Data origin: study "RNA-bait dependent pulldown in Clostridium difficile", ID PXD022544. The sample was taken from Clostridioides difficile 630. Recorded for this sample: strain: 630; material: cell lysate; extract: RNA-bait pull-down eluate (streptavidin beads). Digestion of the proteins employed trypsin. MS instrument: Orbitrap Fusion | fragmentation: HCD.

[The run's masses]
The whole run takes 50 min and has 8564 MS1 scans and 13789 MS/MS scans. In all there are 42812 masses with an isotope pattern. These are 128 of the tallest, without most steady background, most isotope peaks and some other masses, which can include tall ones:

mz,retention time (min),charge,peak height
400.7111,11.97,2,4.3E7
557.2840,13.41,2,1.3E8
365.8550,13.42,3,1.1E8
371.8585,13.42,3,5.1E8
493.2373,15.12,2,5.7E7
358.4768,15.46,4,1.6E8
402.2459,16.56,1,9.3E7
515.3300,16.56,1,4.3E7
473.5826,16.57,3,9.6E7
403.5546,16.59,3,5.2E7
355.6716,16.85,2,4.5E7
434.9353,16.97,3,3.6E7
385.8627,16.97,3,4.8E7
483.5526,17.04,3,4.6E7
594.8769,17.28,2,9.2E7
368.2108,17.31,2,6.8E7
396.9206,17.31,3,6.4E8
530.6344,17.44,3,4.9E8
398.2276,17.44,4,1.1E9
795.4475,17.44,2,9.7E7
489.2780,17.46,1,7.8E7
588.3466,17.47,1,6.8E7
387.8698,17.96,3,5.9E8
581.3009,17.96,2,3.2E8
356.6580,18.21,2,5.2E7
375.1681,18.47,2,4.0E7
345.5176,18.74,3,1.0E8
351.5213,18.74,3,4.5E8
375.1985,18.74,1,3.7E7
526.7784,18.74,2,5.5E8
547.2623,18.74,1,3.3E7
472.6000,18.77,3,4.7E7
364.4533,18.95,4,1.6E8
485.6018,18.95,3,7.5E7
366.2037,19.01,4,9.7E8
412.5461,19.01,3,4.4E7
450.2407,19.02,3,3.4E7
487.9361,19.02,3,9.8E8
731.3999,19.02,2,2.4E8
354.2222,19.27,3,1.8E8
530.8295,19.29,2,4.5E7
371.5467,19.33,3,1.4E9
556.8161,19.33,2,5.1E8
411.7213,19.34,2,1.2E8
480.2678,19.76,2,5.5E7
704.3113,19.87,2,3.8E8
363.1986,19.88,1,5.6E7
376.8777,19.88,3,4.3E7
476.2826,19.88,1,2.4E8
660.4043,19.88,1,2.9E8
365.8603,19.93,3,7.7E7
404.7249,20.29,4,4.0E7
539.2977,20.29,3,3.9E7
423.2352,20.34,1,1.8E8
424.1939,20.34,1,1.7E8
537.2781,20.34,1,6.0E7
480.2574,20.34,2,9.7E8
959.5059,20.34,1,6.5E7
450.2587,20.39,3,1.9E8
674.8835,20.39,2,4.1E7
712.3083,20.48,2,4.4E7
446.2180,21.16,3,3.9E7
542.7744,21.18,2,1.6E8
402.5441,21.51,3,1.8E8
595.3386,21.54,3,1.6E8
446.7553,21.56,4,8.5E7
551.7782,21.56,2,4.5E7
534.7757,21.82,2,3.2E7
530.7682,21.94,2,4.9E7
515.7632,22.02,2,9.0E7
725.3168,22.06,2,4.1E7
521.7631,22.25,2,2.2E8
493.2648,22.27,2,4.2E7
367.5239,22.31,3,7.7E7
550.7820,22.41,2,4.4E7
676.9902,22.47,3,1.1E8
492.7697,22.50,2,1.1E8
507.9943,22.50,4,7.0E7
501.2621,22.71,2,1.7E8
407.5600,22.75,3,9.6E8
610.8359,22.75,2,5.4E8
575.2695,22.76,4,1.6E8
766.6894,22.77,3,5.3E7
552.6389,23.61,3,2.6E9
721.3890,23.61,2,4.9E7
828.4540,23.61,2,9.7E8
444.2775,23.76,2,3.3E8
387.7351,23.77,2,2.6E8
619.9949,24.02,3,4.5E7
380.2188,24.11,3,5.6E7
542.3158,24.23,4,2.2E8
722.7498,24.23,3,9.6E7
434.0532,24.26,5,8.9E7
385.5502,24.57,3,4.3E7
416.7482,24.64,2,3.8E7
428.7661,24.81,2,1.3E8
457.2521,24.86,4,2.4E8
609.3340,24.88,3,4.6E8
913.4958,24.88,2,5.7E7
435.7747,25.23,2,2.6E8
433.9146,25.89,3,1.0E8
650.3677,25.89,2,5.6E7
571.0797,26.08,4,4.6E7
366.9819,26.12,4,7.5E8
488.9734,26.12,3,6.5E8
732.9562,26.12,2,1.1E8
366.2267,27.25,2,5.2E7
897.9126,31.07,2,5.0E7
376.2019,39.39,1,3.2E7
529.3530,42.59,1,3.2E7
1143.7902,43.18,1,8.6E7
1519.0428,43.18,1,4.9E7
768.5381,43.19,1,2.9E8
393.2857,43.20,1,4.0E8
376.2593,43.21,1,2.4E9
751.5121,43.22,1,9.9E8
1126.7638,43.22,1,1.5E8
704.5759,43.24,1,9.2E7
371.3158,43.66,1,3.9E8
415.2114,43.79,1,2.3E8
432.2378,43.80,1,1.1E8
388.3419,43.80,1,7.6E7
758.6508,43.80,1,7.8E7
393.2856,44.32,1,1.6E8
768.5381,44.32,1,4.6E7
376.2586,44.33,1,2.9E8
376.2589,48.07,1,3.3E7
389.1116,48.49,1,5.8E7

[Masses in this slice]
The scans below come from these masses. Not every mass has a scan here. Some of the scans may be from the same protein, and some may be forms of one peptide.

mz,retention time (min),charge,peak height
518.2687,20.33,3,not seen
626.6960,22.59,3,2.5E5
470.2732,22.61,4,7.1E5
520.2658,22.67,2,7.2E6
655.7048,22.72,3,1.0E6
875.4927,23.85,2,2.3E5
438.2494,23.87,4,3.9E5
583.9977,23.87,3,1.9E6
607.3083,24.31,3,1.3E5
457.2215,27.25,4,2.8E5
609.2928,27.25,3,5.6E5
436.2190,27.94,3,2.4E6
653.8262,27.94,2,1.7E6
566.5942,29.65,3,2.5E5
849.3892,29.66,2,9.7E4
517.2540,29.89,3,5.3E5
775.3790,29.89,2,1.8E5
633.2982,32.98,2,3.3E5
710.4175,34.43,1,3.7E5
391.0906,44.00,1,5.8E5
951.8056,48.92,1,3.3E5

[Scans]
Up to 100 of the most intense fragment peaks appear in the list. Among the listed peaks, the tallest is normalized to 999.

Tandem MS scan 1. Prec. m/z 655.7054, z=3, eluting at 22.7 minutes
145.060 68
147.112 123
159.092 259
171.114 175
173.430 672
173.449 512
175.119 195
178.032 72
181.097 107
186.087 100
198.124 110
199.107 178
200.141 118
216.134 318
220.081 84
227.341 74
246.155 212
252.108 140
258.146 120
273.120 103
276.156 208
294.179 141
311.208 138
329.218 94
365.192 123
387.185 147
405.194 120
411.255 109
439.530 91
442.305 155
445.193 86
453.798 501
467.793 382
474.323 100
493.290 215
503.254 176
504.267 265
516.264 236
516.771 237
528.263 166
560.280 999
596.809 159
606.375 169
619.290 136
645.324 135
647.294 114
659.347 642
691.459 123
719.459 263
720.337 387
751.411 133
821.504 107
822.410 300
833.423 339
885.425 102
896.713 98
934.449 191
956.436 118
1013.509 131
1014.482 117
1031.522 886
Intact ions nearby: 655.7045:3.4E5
Fragment assignments: 147.11 [y1], 276.16 [y2], 405.19 [y3], 504.27 [y4], 619.29 [y5], 720.34 [y6], 833.42 [y7], 1031.52 [y9], 516.26 [y9++], 216.13 [b2], 329.22 [b3], 442.31 [b4], 821.50 [b7], 411.26 [b7++], 467.79 [b8++], 258.15 [y2-H2O], 387.19 [y3-H2O], 1013.51 [y9-H2O], 1014.48 [y9-NH3], 198.12 [b2-H2O], 199.11 [b2-NH3], 311.21 [b3-H2O], 365.19 [int. HNI], 445.19 [int. TDVE], 493.29 [int. IKHN], 528.26 [int. PTITD]
Peptide: SKLIKHNIPTITDVEEK
How sure: 99%
Alternatives: none
From: ATP-dependent RNA helicase CshA (CD630_07610, Q189V7)

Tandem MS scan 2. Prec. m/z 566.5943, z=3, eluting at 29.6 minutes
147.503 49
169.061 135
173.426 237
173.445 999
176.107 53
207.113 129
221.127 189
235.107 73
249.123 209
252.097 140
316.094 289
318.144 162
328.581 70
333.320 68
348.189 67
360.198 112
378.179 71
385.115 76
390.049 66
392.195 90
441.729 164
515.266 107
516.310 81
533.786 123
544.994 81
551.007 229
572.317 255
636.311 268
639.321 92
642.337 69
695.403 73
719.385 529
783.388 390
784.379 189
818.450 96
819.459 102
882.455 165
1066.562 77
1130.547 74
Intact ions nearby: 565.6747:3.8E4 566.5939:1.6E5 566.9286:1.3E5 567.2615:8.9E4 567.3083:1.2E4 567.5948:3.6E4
Fragment assignments: 636.31 [y5], 783.39 [y6], 392.20 [y6++], 882.46 [y7], 441.73 [y7++], 515.27 [y8++], 1130.55 [y9], 639.32 [y10++], 572.32 [y5-CH4SO], 719.39 [y6-CH4SO], 360.20 [y6-CH4SO++], 818.45 [y7-CH4SO], 1066.56 [y9-CH4SO], 169.06 [b2-H2O], 316.09 [b3-H2O]
Peptide: EGM(ox)SFTFVFGKEM(ox)R
How sure: 90%
Alternatives: none
From: ATP-dependent RNA helicase CshA (CD630_07610, Q189V7)

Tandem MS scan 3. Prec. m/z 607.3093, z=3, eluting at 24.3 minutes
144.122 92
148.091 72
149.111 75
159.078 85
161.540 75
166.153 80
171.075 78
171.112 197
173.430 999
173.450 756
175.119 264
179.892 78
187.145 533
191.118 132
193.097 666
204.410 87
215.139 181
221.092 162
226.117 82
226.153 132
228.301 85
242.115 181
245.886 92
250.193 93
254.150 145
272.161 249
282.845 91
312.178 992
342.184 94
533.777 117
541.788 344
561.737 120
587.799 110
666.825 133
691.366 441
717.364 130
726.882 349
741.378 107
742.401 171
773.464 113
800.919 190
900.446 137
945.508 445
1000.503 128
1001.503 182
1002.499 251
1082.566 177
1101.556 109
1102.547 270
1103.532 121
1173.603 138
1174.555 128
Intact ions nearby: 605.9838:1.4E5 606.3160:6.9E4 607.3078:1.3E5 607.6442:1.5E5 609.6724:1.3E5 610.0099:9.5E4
Fragment assignments: 175.12 [y1], 773.46 [y6], 945.51 [y8], 1082.57 [y9], 541.79 [y9++], 691.37 [y12++], 726.88 [y13++], 221.09 [b2], 193.10 [a2]
Peptide: GYFADALHGDLKQTQR
How sure: 90%
Alternatives: none
From: ATP-dependent RNA helicase CshA (CD630_07610, Q189V7)

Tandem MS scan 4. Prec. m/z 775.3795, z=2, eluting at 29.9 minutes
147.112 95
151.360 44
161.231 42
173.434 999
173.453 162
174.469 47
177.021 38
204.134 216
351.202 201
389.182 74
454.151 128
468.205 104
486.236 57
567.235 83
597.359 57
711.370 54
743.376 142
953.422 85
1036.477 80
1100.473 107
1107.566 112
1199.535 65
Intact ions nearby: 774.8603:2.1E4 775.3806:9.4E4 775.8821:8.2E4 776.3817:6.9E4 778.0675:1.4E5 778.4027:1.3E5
Fragment assignments: 147.11 [y1], 204.13 [y2], 351.20 [y3], 953.42 [b9], 1100.47 [b10], 1199.54 [b11], 468.21 [b9-H2O++], 1036.48 [b10-CH4SO], 743.38 [prec-CH4SO++]
Peptide: AGREGM(ox)SFTFVFGK
How sure: 90%
Alternatives: none
From: ATP-dependent RNA helicase CshA (CD630_07610, Q189V7)

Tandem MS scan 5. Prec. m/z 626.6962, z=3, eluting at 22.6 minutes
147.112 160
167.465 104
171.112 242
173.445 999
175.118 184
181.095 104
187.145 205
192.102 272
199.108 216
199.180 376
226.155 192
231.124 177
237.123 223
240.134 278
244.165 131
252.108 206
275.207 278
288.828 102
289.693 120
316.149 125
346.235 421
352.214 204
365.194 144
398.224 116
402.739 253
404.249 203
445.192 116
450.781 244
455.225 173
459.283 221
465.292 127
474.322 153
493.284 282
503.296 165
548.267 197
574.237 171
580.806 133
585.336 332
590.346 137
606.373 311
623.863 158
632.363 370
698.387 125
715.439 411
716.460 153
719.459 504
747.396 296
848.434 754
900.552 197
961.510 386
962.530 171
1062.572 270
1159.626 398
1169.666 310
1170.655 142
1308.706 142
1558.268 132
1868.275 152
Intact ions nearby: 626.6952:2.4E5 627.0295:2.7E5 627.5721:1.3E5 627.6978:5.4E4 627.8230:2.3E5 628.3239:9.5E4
Fragment assignments: 147.11 [y1], 275.21 [y2], 404.25 [y3], 632.36 [y5], 747.40 [y6], 848.43 [y7], 961.51 [y8], 1062.57 [y9], 1159.63 [y10], 606.37 [b5], 719.46 [b6], 459.28 [b8++], 623.86 [b11++], 365.19 [y6-H2O++], 474.32 [b4-H2O], 199.18 [a2], 316.15 [int. TDV], 445.19 [int. TDVE]
Peptide: LIKHNIPTITDVEEKK
How sure: 99%
Alternatives: none
From: ATP-dependent RNA helicase CshA (CD630_07610, Q189V7)

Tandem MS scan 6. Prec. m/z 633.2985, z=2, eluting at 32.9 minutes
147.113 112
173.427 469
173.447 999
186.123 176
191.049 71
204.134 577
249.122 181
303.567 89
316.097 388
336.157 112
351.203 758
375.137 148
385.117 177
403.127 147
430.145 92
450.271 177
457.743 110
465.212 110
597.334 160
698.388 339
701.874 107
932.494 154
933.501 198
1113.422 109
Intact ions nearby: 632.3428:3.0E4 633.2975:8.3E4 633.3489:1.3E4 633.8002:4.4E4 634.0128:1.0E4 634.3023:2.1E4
Relative to scan 4, this peptide measures about 284.16 Da lighter. The peaks in common include that scan's y1, y2 and y3.
Fragment assignments: 147.11 [y1], 204.13 [y2], 351.20 [y3], 450.27 [y4], 597.33 [y5], 698.39 [y6], 932.49 [y8], 186.12 [y2-H2O], 457.74 [y8-H2O++], 316.10 [b3-H2O], 403.13 [b4-H2O], 249.12 [int. FT], 336.16 [int. SFT]
Peptide: EGM(ox)SFTFVFGK
How sure: 99%
Alternatives: none
From: ATP-dependent RNA helicase CshA (CD630_07610, Q189V7)

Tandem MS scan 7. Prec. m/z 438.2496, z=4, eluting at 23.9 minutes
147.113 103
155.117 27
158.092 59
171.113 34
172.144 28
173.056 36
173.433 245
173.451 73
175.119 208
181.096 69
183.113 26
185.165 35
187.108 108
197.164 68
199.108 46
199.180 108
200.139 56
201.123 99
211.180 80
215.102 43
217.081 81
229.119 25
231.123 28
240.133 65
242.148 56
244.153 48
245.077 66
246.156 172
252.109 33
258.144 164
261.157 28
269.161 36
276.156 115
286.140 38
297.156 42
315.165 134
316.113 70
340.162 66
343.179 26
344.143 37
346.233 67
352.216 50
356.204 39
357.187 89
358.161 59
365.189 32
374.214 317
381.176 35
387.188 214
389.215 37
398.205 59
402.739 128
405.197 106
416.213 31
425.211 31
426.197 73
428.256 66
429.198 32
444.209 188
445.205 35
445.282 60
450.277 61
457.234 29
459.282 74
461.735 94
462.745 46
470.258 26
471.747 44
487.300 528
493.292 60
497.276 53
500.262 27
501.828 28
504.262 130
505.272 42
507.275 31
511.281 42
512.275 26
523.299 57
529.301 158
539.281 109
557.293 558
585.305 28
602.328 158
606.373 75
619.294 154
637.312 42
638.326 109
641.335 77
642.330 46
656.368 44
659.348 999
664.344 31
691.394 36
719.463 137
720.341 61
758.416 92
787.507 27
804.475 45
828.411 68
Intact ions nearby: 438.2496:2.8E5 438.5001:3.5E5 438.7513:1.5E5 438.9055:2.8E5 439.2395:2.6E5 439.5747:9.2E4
Compared with scan 5, this peptide measures about 128.10 Da lighter. The peaks in common include that scan's b5, b6, b8++ and y1. Moved by the same mass: scan 5's y3 to 276.16 (y2 here), y5 to 504.26 (y4 here), y6 to 619.29 (y5 here), y7 to 720.34 (y6 here).
Fragment assignments: 147.11 [y1], 276.16 [y2], 405.20 [y3], 504.26 [y4], 619.29 [y5], 720.34 [y6], 606.37 [b5], 719.46 [b6], 459.28 [b8++], 258.14 [y2-H2O], 387.19 [y3-H2O], 450.28 [b8-H2O++], 199.18 [a2]
Peptide: LIKHNIPTITDVEEK
How sure: 99%
Alternatives: none
From: ATP-dependent RNA helicase CshA (CD630_07610, Q189V7)
Another precursor seems to contribute: KADELVGDLQAR (3+), giving 175.12 [y1], 200.14 [b2], 246.16 [y2], 315.17 [b3], 374.21 [y3], 444.21 [b4], 487.30 [y4], 557.29 [b5], 602.33 [y5], 659.35 [y6], 758.42 [y7], 828.41 [b8]

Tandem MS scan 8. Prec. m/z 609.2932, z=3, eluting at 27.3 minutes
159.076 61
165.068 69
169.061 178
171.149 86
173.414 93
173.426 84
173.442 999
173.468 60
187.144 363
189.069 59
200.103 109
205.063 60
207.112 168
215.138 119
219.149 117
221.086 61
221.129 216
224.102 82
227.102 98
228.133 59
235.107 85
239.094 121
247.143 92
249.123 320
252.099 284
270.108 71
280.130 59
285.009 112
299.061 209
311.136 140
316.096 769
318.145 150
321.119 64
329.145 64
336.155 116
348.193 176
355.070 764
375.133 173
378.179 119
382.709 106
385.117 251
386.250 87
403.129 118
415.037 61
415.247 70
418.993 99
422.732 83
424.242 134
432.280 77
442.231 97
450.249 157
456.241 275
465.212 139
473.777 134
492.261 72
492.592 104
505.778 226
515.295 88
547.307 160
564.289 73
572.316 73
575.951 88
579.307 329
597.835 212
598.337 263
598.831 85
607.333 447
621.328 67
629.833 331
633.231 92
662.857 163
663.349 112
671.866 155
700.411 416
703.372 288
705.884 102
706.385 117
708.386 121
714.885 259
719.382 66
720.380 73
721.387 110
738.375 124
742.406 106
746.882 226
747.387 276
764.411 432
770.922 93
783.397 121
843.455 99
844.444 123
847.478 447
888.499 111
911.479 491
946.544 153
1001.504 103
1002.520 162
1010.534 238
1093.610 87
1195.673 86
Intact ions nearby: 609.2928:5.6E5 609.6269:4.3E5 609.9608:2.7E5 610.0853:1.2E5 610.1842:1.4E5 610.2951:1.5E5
Against scan 2, the neutral mass is about 128.10 Da heavier. Moved by the same mass, divided by the ion's charge: scan 2's y5 to 764.41 (y6 here), y6 to 911.48 (y7 here), y6++ to 456.24 (y7++ here), y7 to 1010.53 (y8 here), y7++ to 505.78 (y8++ here).
Fragment assignments: 450.25 [y3], 764.41 [y6], 382.71 [y6++], 911.48 [y7], 456.24 [y7++], 1010.53 [y8], 505.78 [y8++], 579.31 [y9++], 629.83 [y10++], 703.37 [y11++], 746.88 [y12++], 386.25 [y3-CH4SO], 515.30 [y4-CH4SO], 700.41 [y6-CH4SO], 747.39 [y6-NH3], 847.48 [y7-CH4SO], 424.24 [y7-CH4SO++], 946.54 [y8-CH4SO], 473.78 [y8-CH4SO++], 1093.61 [y9-CH4SO], 547.31 [y9-CH4SO++], 597.84 [y10-CH4SO++], 621.33 [y10-NH3++], 714.89 [y12-CH4SO++], 738.38 [y12-NH3++], 169.06 [b2-H2O], 270.11 [b3-CH4SO], 316.10 [b3-H2O], 403.13 [b4-H2O], 159.08 [a2], 318.15 [int. SFT-H2O], 336.16 [int. SFT], 348.19 [int. TFV], 598.34 [y10-CH4SO++ isotope]
Peptide: EGM(ox)SFTFVFGKEM(ox)RK
How sure: 99%
Alternatives: none
From: ATP-dependent RNA helicase CshA (CD630_07610, Q189V7)

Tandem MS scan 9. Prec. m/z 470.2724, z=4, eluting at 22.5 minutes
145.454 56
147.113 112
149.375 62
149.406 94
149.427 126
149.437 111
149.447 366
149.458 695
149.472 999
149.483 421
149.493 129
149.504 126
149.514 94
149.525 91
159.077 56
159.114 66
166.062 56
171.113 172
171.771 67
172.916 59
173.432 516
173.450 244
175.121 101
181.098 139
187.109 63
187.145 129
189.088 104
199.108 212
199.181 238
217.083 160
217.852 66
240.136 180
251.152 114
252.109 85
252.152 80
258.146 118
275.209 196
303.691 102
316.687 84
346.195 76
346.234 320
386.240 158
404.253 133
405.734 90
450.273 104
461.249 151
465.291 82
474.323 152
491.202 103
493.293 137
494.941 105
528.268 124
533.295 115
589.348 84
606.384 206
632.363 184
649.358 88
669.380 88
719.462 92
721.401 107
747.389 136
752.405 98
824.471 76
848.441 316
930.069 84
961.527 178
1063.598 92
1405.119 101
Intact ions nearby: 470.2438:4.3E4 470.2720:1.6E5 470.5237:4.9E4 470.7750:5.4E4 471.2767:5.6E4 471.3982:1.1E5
Same neutral mass as scan 5, at another charge and at about the same time. The peaks in common include that scan's b6, y1, y2, y3, y5, y6, y7 and y8.
Fragment assignments: 147.11 [y1], 275.21 [y2], 404.25 [y3], 533.30 [y4], 632.36 [y5], 316.69 [y5++], 747.39 [y6], 848.44 [y7], 961.53 [y8], 606.38 [b5], 303.69 [b5++], 719.46 [b6], 386.24 [y3-H2O], 258.15 [y4-H2O++], 474.32 [b4-H2O], 589.35 [b5-NH3], 450.27 [b8-H2O++], 199.18 [a2], 493.29 [int. IKHN], 528.27 [int. PTITD]
Peptide: LIKHNIPTITDVEEKK
How sure: 99%
Alternatives: none
From: ATP-dependent RNA helicase CshA (CD630_07610, Q189V7)

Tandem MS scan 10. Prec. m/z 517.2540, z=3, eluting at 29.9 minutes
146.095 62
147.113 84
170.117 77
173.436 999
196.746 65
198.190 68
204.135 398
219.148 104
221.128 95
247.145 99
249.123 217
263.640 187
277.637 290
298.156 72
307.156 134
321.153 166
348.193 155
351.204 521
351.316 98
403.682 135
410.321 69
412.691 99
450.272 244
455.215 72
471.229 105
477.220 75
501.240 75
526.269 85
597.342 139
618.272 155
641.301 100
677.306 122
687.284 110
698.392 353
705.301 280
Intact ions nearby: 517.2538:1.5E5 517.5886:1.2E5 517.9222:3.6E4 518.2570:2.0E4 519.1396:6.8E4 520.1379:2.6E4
Same neutral mass as scan 4, in a different charge state and at about the same time. Recurring here: scan 4's y1, y2 and y3.
Fragment assignments: 147.11 [y1], 204.14 [y2], 351.20 [y3], 450.27 [y4], 597.34 [y5], 698.39 [y6], 471.23 [b5], 618.27 [b6], 705.30 [b7], 477.22 [b9++], 641.30 [b7-CH4SO], 687.28 [b7-H2O], 677.31 [a7], 219.15 [int. FV-CO], 221.13 [int. FT-CO], 247.15 [int. FV], 249.12 [int. FT], 348.19 [int. TFV]
Peptide: AGREGM(ox)SFTFVFGK
How sure: 99%
Alternatives: none
From: ATP-dependent RNA helicase CshA (CD630_07610, Q189V7)

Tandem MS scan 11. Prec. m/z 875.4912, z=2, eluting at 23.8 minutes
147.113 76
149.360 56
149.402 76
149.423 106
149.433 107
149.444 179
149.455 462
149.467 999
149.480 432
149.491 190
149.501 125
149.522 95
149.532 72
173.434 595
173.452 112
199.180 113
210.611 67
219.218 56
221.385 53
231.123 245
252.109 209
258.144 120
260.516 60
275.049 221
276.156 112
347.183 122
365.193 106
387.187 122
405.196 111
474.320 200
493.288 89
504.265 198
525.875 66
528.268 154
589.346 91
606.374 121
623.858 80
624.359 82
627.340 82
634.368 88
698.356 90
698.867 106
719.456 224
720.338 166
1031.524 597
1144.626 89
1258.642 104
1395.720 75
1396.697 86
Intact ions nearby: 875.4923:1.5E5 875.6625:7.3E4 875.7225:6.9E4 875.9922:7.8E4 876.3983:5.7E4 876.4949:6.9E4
The same neutral mass as scan 7, at another charge and at about the same time. Recurring here: scan 7's b5, b6, y1, y2, y3, y4 and y6.
Fragment assignments: 147.11 [y1], 276.16 [y2], 405.20 [y3], 504.27 [y4], 720.34 [y6], 1031.52 [y9], 1144.63 [y10], 1258.64 [y11], 1395.72 [y12], 698.36 [y12++], 606.37 [b5], 719.46 [b6], 623.86 [b11++], 258.14 [y2-H2O], 387.19 [y3-H2O], 474.32 [b4-H2O], 589.35 [b5-NH3], 199.18 [a2], 365.19 [int. HNI], 493.29 [int. IKHN], 528.27 [int. PTITD], 624.36 [b11++ isotope]
Peptide: LIKHNIPTITDVEEK
How sure: 99%
Alternatives: none
From: ATP-dependent RNA helicase CshA (CD630_07610, Q189V7)

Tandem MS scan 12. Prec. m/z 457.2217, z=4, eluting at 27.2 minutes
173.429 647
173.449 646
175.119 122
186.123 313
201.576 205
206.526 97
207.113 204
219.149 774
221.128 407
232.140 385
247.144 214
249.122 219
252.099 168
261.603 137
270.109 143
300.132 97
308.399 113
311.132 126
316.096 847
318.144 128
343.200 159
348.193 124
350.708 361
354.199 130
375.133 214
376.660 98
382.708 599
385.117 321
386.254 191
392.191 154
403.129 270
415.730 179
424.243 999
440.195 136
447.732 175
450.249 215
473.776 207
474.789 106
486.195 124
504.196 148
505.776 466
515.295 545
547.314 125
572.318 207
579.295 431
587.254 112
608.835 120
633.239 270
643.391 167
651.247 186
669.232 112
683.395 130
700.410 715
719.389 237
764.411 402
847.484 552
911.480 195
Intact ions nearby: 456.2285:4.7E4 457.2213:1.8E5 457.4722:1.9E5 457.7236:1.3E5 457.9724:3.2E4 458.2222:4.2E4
Same neutral mass as scan 8, at another charge and at about the same time. Shared peaks include scan 8's y3, y6, y6++, y7 and y8++.
Fragment assignments: 450.25 [y3], 579.30 [y4], 354.20 [y5++], 764.41 [y6], 382.71 [y6++], 911.48 [y7], 505.78 [y8++], 386.25 [y3-CH4SO], 515.30 [y4-CH4SO], 643.39 [y5-CH4SO], 700.41 [y6-CH4SO], 350.71 [y6-CH4SO++], 847.48 [y7-CH4SO], 447.73 [y7-NH3++], 473.78 [y8-CH4SO++], 270.11 [b3-CH4SO], 316.10 [b3-H2O], 403.13 [b4-H2O], 651.25 [b6-H2O], 348.19 [int. TFV]
Peptide: EGM(ox)SFTFVFGKEM(ox)RK
How sure: 90%
Alternatives: none
From: ATP-dependent RNA helicase CshA (CD630_07610, Q189V7)

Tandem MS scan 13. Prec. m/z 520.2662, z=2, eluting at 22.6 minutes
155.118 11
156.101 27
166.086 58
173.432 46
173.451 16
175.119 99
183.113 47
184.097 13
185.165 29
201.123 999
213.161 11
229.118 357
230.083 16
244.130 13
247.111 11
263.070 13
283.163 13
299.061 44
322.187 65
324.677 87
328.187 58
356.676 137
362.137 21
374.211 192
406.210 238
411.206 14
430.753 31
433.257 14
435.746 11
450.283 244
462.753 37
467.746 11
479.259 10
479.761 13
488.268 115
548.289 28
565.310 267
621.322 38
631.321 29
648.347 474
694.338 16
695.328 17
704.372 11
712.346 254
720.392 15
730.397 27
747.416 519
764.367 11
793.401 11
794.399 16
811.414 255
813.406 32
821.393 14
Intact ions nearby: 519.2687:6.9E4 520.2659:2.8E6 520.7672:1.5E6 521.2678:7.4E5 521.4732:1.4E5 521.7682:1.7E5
Fragment assignments: 175.12 [y1], 322.19 [y2], 450.28 [y3], 565.31 [y4], 712.35 [y5], 356.68 [y5++], 811.41 [y6], 406.21 [y6++], 462.75 [y7++], 229.12 [b2], 328.19 [b3], 433.26 [y3-NH3], 648.35 [y5-CH4SO], 694.34 [y5-H2O], 324.68 [y5-CH4SO++], 747.42 [y6-CH4SO], 793.40 [y6-H2O], 374.21 [y6-CH4SO++], 430.75 [y7-CH4SO++], 201.12 [a2], 488.27 [prec-CH4SO++], 185.17 [int. IV-CO], 213.16 [int. IV], 244.13 [int. DK], 247.11 [int. VM(ox)], 263.07 [int. M(ox)D], 362.14 [int. VM(ox)D]
Peptide: DIVM(ox)DKFR
How sure: 99%
Alternatives: none
From: ATP-dependent RNA helicase CshA (CD630_07610, Q189V7)

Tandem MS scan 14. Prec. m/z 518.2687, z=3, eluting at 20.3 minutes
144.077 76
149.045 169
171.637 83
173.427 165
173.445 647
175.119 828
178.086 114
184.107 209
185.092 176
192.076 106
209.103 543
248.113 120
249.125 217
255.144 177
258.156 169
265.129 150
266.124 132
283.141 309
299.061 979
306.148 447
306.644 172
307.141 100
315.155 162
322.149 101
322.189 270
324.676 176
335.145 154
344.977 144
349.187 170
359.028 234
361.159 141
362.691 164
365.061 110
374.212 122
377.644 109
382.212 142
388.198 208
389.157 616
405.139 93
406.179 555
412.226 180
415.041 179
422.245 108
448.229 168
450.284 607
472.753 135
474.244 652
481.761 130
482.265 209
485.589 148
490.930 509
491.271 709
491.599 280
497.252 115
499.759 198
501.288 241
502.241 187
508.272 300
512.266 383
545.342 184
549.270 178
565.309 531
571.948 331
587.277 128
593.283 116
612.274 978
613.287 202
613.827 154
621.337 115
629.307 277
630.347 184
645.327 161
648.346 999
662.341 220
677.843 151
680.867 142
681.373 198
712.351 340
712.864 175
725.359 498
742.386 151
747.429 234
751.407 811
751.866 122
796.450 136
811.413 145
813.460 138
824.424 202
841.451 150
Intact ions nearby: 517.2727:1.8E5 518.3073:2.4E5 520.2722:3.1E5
Against scan 13, the neutral mass is about 513.27 Da heavier. Recurring here: that scan's y1, y2, y3, y4, y5 and y6. Moved by the same mass: that scan's b2 to 742.39 (b6 here), b3 to 841.45 (b7 here).
Fragment assignments: 175.12 [y1], 322.19 [y2], 450.28 [y3], 565.31 [y4], 712.35 [y5], 811.41 [y6], 662.34 [y10++], 712.86 [y11++], 629.31 [b5], 315.16 [b5++], 742.39 [b6], 841.45 [b7], 648.35 [y5-CH4SO], 630.35 [y10-CH4SO++], 680.87 [y11-CH4SO++], 497.25 [b4-NH3], 249.13 [b4-NH3++], 612.27 [b5-NH3], 306.15 [b5-H2O++], 306.64 [b5-NH3++], 725.36 [b6-NH3], 362.69 [b6-H2O++], 824.42 [b7-NH3], 412.23 [b7-H2O++], 813.46 [a7], 512.27 [prec-H2O+++], 681.37 [y11-CH4SO++ isotope]
Peptide: QTQRDIVM(ox)DKFR
How sure: 99%
Alternatives: none
From: ATP-dependent RNA helicase CshA (CD630_07610, Q189V7)

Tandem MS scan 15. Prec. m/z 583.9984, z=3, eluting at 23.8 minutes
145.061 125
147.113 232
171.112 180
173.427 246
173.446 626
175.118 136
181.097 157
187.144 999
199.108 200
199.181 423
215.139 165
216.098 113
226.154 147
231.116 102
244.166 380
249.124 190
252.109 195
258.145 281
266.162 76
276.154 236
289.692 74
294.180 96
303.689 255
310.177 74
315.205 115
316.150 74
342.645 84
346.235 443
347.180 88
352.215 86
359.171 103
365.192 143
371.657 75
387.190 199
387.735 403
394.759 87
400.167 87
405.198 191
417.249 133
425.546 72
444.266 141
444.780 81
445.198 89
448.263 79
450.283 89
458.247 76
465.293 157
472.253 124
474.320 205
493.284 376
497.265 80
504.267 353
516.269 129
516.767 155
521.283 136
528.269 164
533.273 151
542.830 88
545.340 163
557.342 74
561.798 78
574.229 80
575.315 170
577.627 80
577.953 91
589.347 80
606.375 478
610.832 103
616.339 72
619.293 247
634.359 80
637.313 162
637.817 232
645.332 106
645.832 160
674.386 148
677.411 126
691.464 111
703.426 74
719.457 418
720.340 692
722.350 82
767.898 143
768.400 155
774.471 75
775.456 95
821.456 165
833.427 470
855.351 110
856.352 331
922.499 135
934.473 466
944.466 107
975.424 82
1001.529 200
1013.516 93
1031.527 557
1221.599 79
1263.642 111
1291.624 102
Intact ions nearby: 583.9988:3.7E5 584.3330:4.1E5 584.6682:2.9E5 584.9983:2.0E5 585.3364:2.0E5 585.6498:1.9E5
The same neutral mass as scan 7, in a different charge state and at about the same time. Shared peaks include that scan's b5, b6, y1, y2, y3, y4, y5 and y6.
Fragment assignments: 147.11 [y1], 276.15 [y2], 405.20 [y3], 504.27 [y4], 619.29 [y5], 720.34 [y6], 833.43 [y7], 934.47 [y8], 1031.53 [y9], 516.27 [y9++], 606.38 [b5], 303.69 [b5++], 719.46 [b6], 258.15 [y2-H2O], 387.19 [y3-H2O], 1013.52 [y9-H2O], 474.32 [b4-H2O], 589.35 [b5-NH3], 450.28 [b8-H2O++], 557.34 [b10-H2O++], 199.18 [a2], 691.46 [a6], 316.15 [int. TDV], 365.19 [int. HNI], 528.27 [int. PTITD], 516.77 [y9++ isotope]
Peptide: LIKHNIPTITDVEEK
How sure: 99%
Alternatives: none
From: ATP-dependent RNA helicase CshA (CD630_07610, Q189V7)

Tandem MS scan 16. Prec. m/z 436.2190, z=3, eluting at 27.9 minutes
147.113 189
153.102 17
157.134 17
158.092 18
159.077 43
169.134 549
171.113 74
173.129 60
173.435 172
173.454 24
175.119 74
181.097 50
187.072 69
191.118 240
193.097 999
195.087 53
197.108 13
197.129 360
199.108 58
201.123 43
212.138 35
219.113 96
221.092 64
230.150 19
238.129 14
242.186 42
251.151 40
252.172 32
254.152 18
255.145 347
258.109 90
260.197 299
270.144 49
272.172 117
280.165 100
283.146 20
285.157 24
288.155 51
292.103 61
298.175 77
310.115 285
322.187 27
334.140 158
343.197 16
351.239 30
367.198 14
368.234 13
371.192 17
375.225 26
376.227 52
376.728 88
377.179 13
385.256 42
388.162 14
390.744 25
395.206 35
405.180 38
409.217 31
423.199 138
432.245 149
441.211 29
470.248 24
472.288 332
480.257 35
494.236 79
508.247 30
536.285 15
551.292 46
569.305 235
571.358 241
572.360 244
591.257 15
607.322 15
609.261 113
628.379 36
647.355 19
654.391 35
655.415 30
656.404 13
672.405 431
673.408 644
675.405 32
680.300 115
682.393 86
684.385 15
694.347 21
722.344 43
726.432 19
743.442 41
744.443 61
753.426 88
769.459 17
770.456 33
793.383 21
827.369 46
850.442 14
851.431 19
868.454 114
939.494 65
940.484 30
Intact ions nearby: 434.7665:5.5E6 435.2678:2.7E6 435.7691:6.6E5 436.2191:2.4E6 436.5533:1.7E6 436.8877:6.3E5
Against scan 3, the neutral mass is about 513.27 Da lighter. The peaks in common include that scan's b2. Shifted by that mass, divided by the ion's charge: that scan's y6 to 260.20 (y2 here), y8 to 432.25 (y4 here), y9 to 569.31 (y5 here), y9++ to 285.16 (y5++ here), y13++ to 470.25 (y9++ here).
Fragment assignments: 147.11 [y1], 260.20 [y2], 375.23 [y3], 432.25 [y4], 569.31 [y5], 285.16 [y5++], 682.39 [y6], 753.43 [y7], 868.45 [y8], 939.49 [y9], 470.25 [y9++], 221.09 [b2], 242.19 [y2-H2O], 551.29 [y5-H2O], 850.44 [y8-H2O], 851.43 [y8-NH3], 193.10 [a2], 258.11 [int. ADA], 310.12 [int. HGD], 322.19 [int. ALH], 334.14 [int. FAD], 371.19 [int. ADAL], 405.18 [int. FADA], 423.20 [int. LHGD]
Peptide: GYFADALHGDLK
How sure: 99%
Alternatives: none
From: ATP-dependent RNA helicase CshA (CD630_07610, Q189V7)

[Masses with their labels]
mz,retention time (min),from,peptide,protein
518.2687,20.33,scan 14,QTQRDIVM(ox)DKFR,ATP-dependent RNA helicase CshA (Q189V7)
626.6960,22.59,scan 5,LIKHNIPTITDVEEKK,ATP-dependent RNA helicase CshA (Q189V7)
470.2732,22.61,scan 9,LIKHNIPTITDVEEKK,ATP-dependent RNA helicase CshA (Q189V7)
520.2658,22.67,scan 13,DIVM(ox)DKFR,ATP-dependent RNA helicase CshA (Q189V7)
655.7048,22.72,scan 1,SKLIKHNIPTITDVEEK,ATP-dependent RNA helicase CshA (Q189V7)
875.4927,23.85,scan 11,LIKHNIPTITDVEEK,ATP-dependent RNA helicase CshA (Q189V7)
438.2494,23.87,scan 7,LIKHNIPTITDVEEK,ATP-dependent RNA helicase CshA (Q189V7)
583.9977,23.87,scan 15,LIKHNIPTITDVEEK,ATP-dependent RNA helicase CshA (Q189V7)
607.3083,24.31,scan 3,GYFADALHGDLKQTQR,ATP-dependent RNA helicase CshA (Q189V7)
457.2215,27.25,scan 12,EGM(ox)SFTFVFGKEM(ox)RK,ATP-dependent RNA helicase CshA (Q189V7)
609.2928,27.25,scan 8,EGM(ox)SFTFVFGKEM(ox)RK,ATP-dependent RNA helicase CshA (Q189V7)
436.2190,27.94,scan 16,GYFADALHGDLK,ATP-dependent RNA helicase CshA (Q189V7)
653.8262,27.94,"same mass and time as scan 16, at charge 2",GYFADALHGDLK,ATP-dependent RNA helicase CshA (Q189V7)
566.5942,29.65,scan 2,EGM(ox)SFTFVFGKEM(ox)R,ATP-dependent RNA helicase CshA (Q189V7)
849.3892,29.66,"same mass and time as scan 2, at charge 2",EGM(ox)SFTFVFGKEM(ox)R,ATP-dependent RNA helicase CshA (Q189V7)
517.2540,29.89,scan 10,AGREGM(ox)SFTFVFGK,ATP-dependent RNA helicase CshA (Q189V7)
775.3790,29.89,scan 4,AGREGM(ox)SFTFVFGK,ATP-dependent RNA helicase CshA (Q189V7)
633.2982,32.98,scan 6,EGM(ox)SFTFVFGK,ATP-dependent RNA helicase CshA (Q189V7)
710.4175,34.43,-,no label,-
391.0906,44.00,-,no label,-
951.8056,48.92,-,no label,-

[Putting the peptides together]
- Scans 1, 2, 3, 4, 5, 6, 7, 8, 9, 10, 11, 12, 13, 14, 15 and 16: 11 peptides of ATP-dependent RNA helicase CshA (CD630_07610, Q189V7). These scans cover residues 267-290, 337-354 and 364-381 of its 537 residues.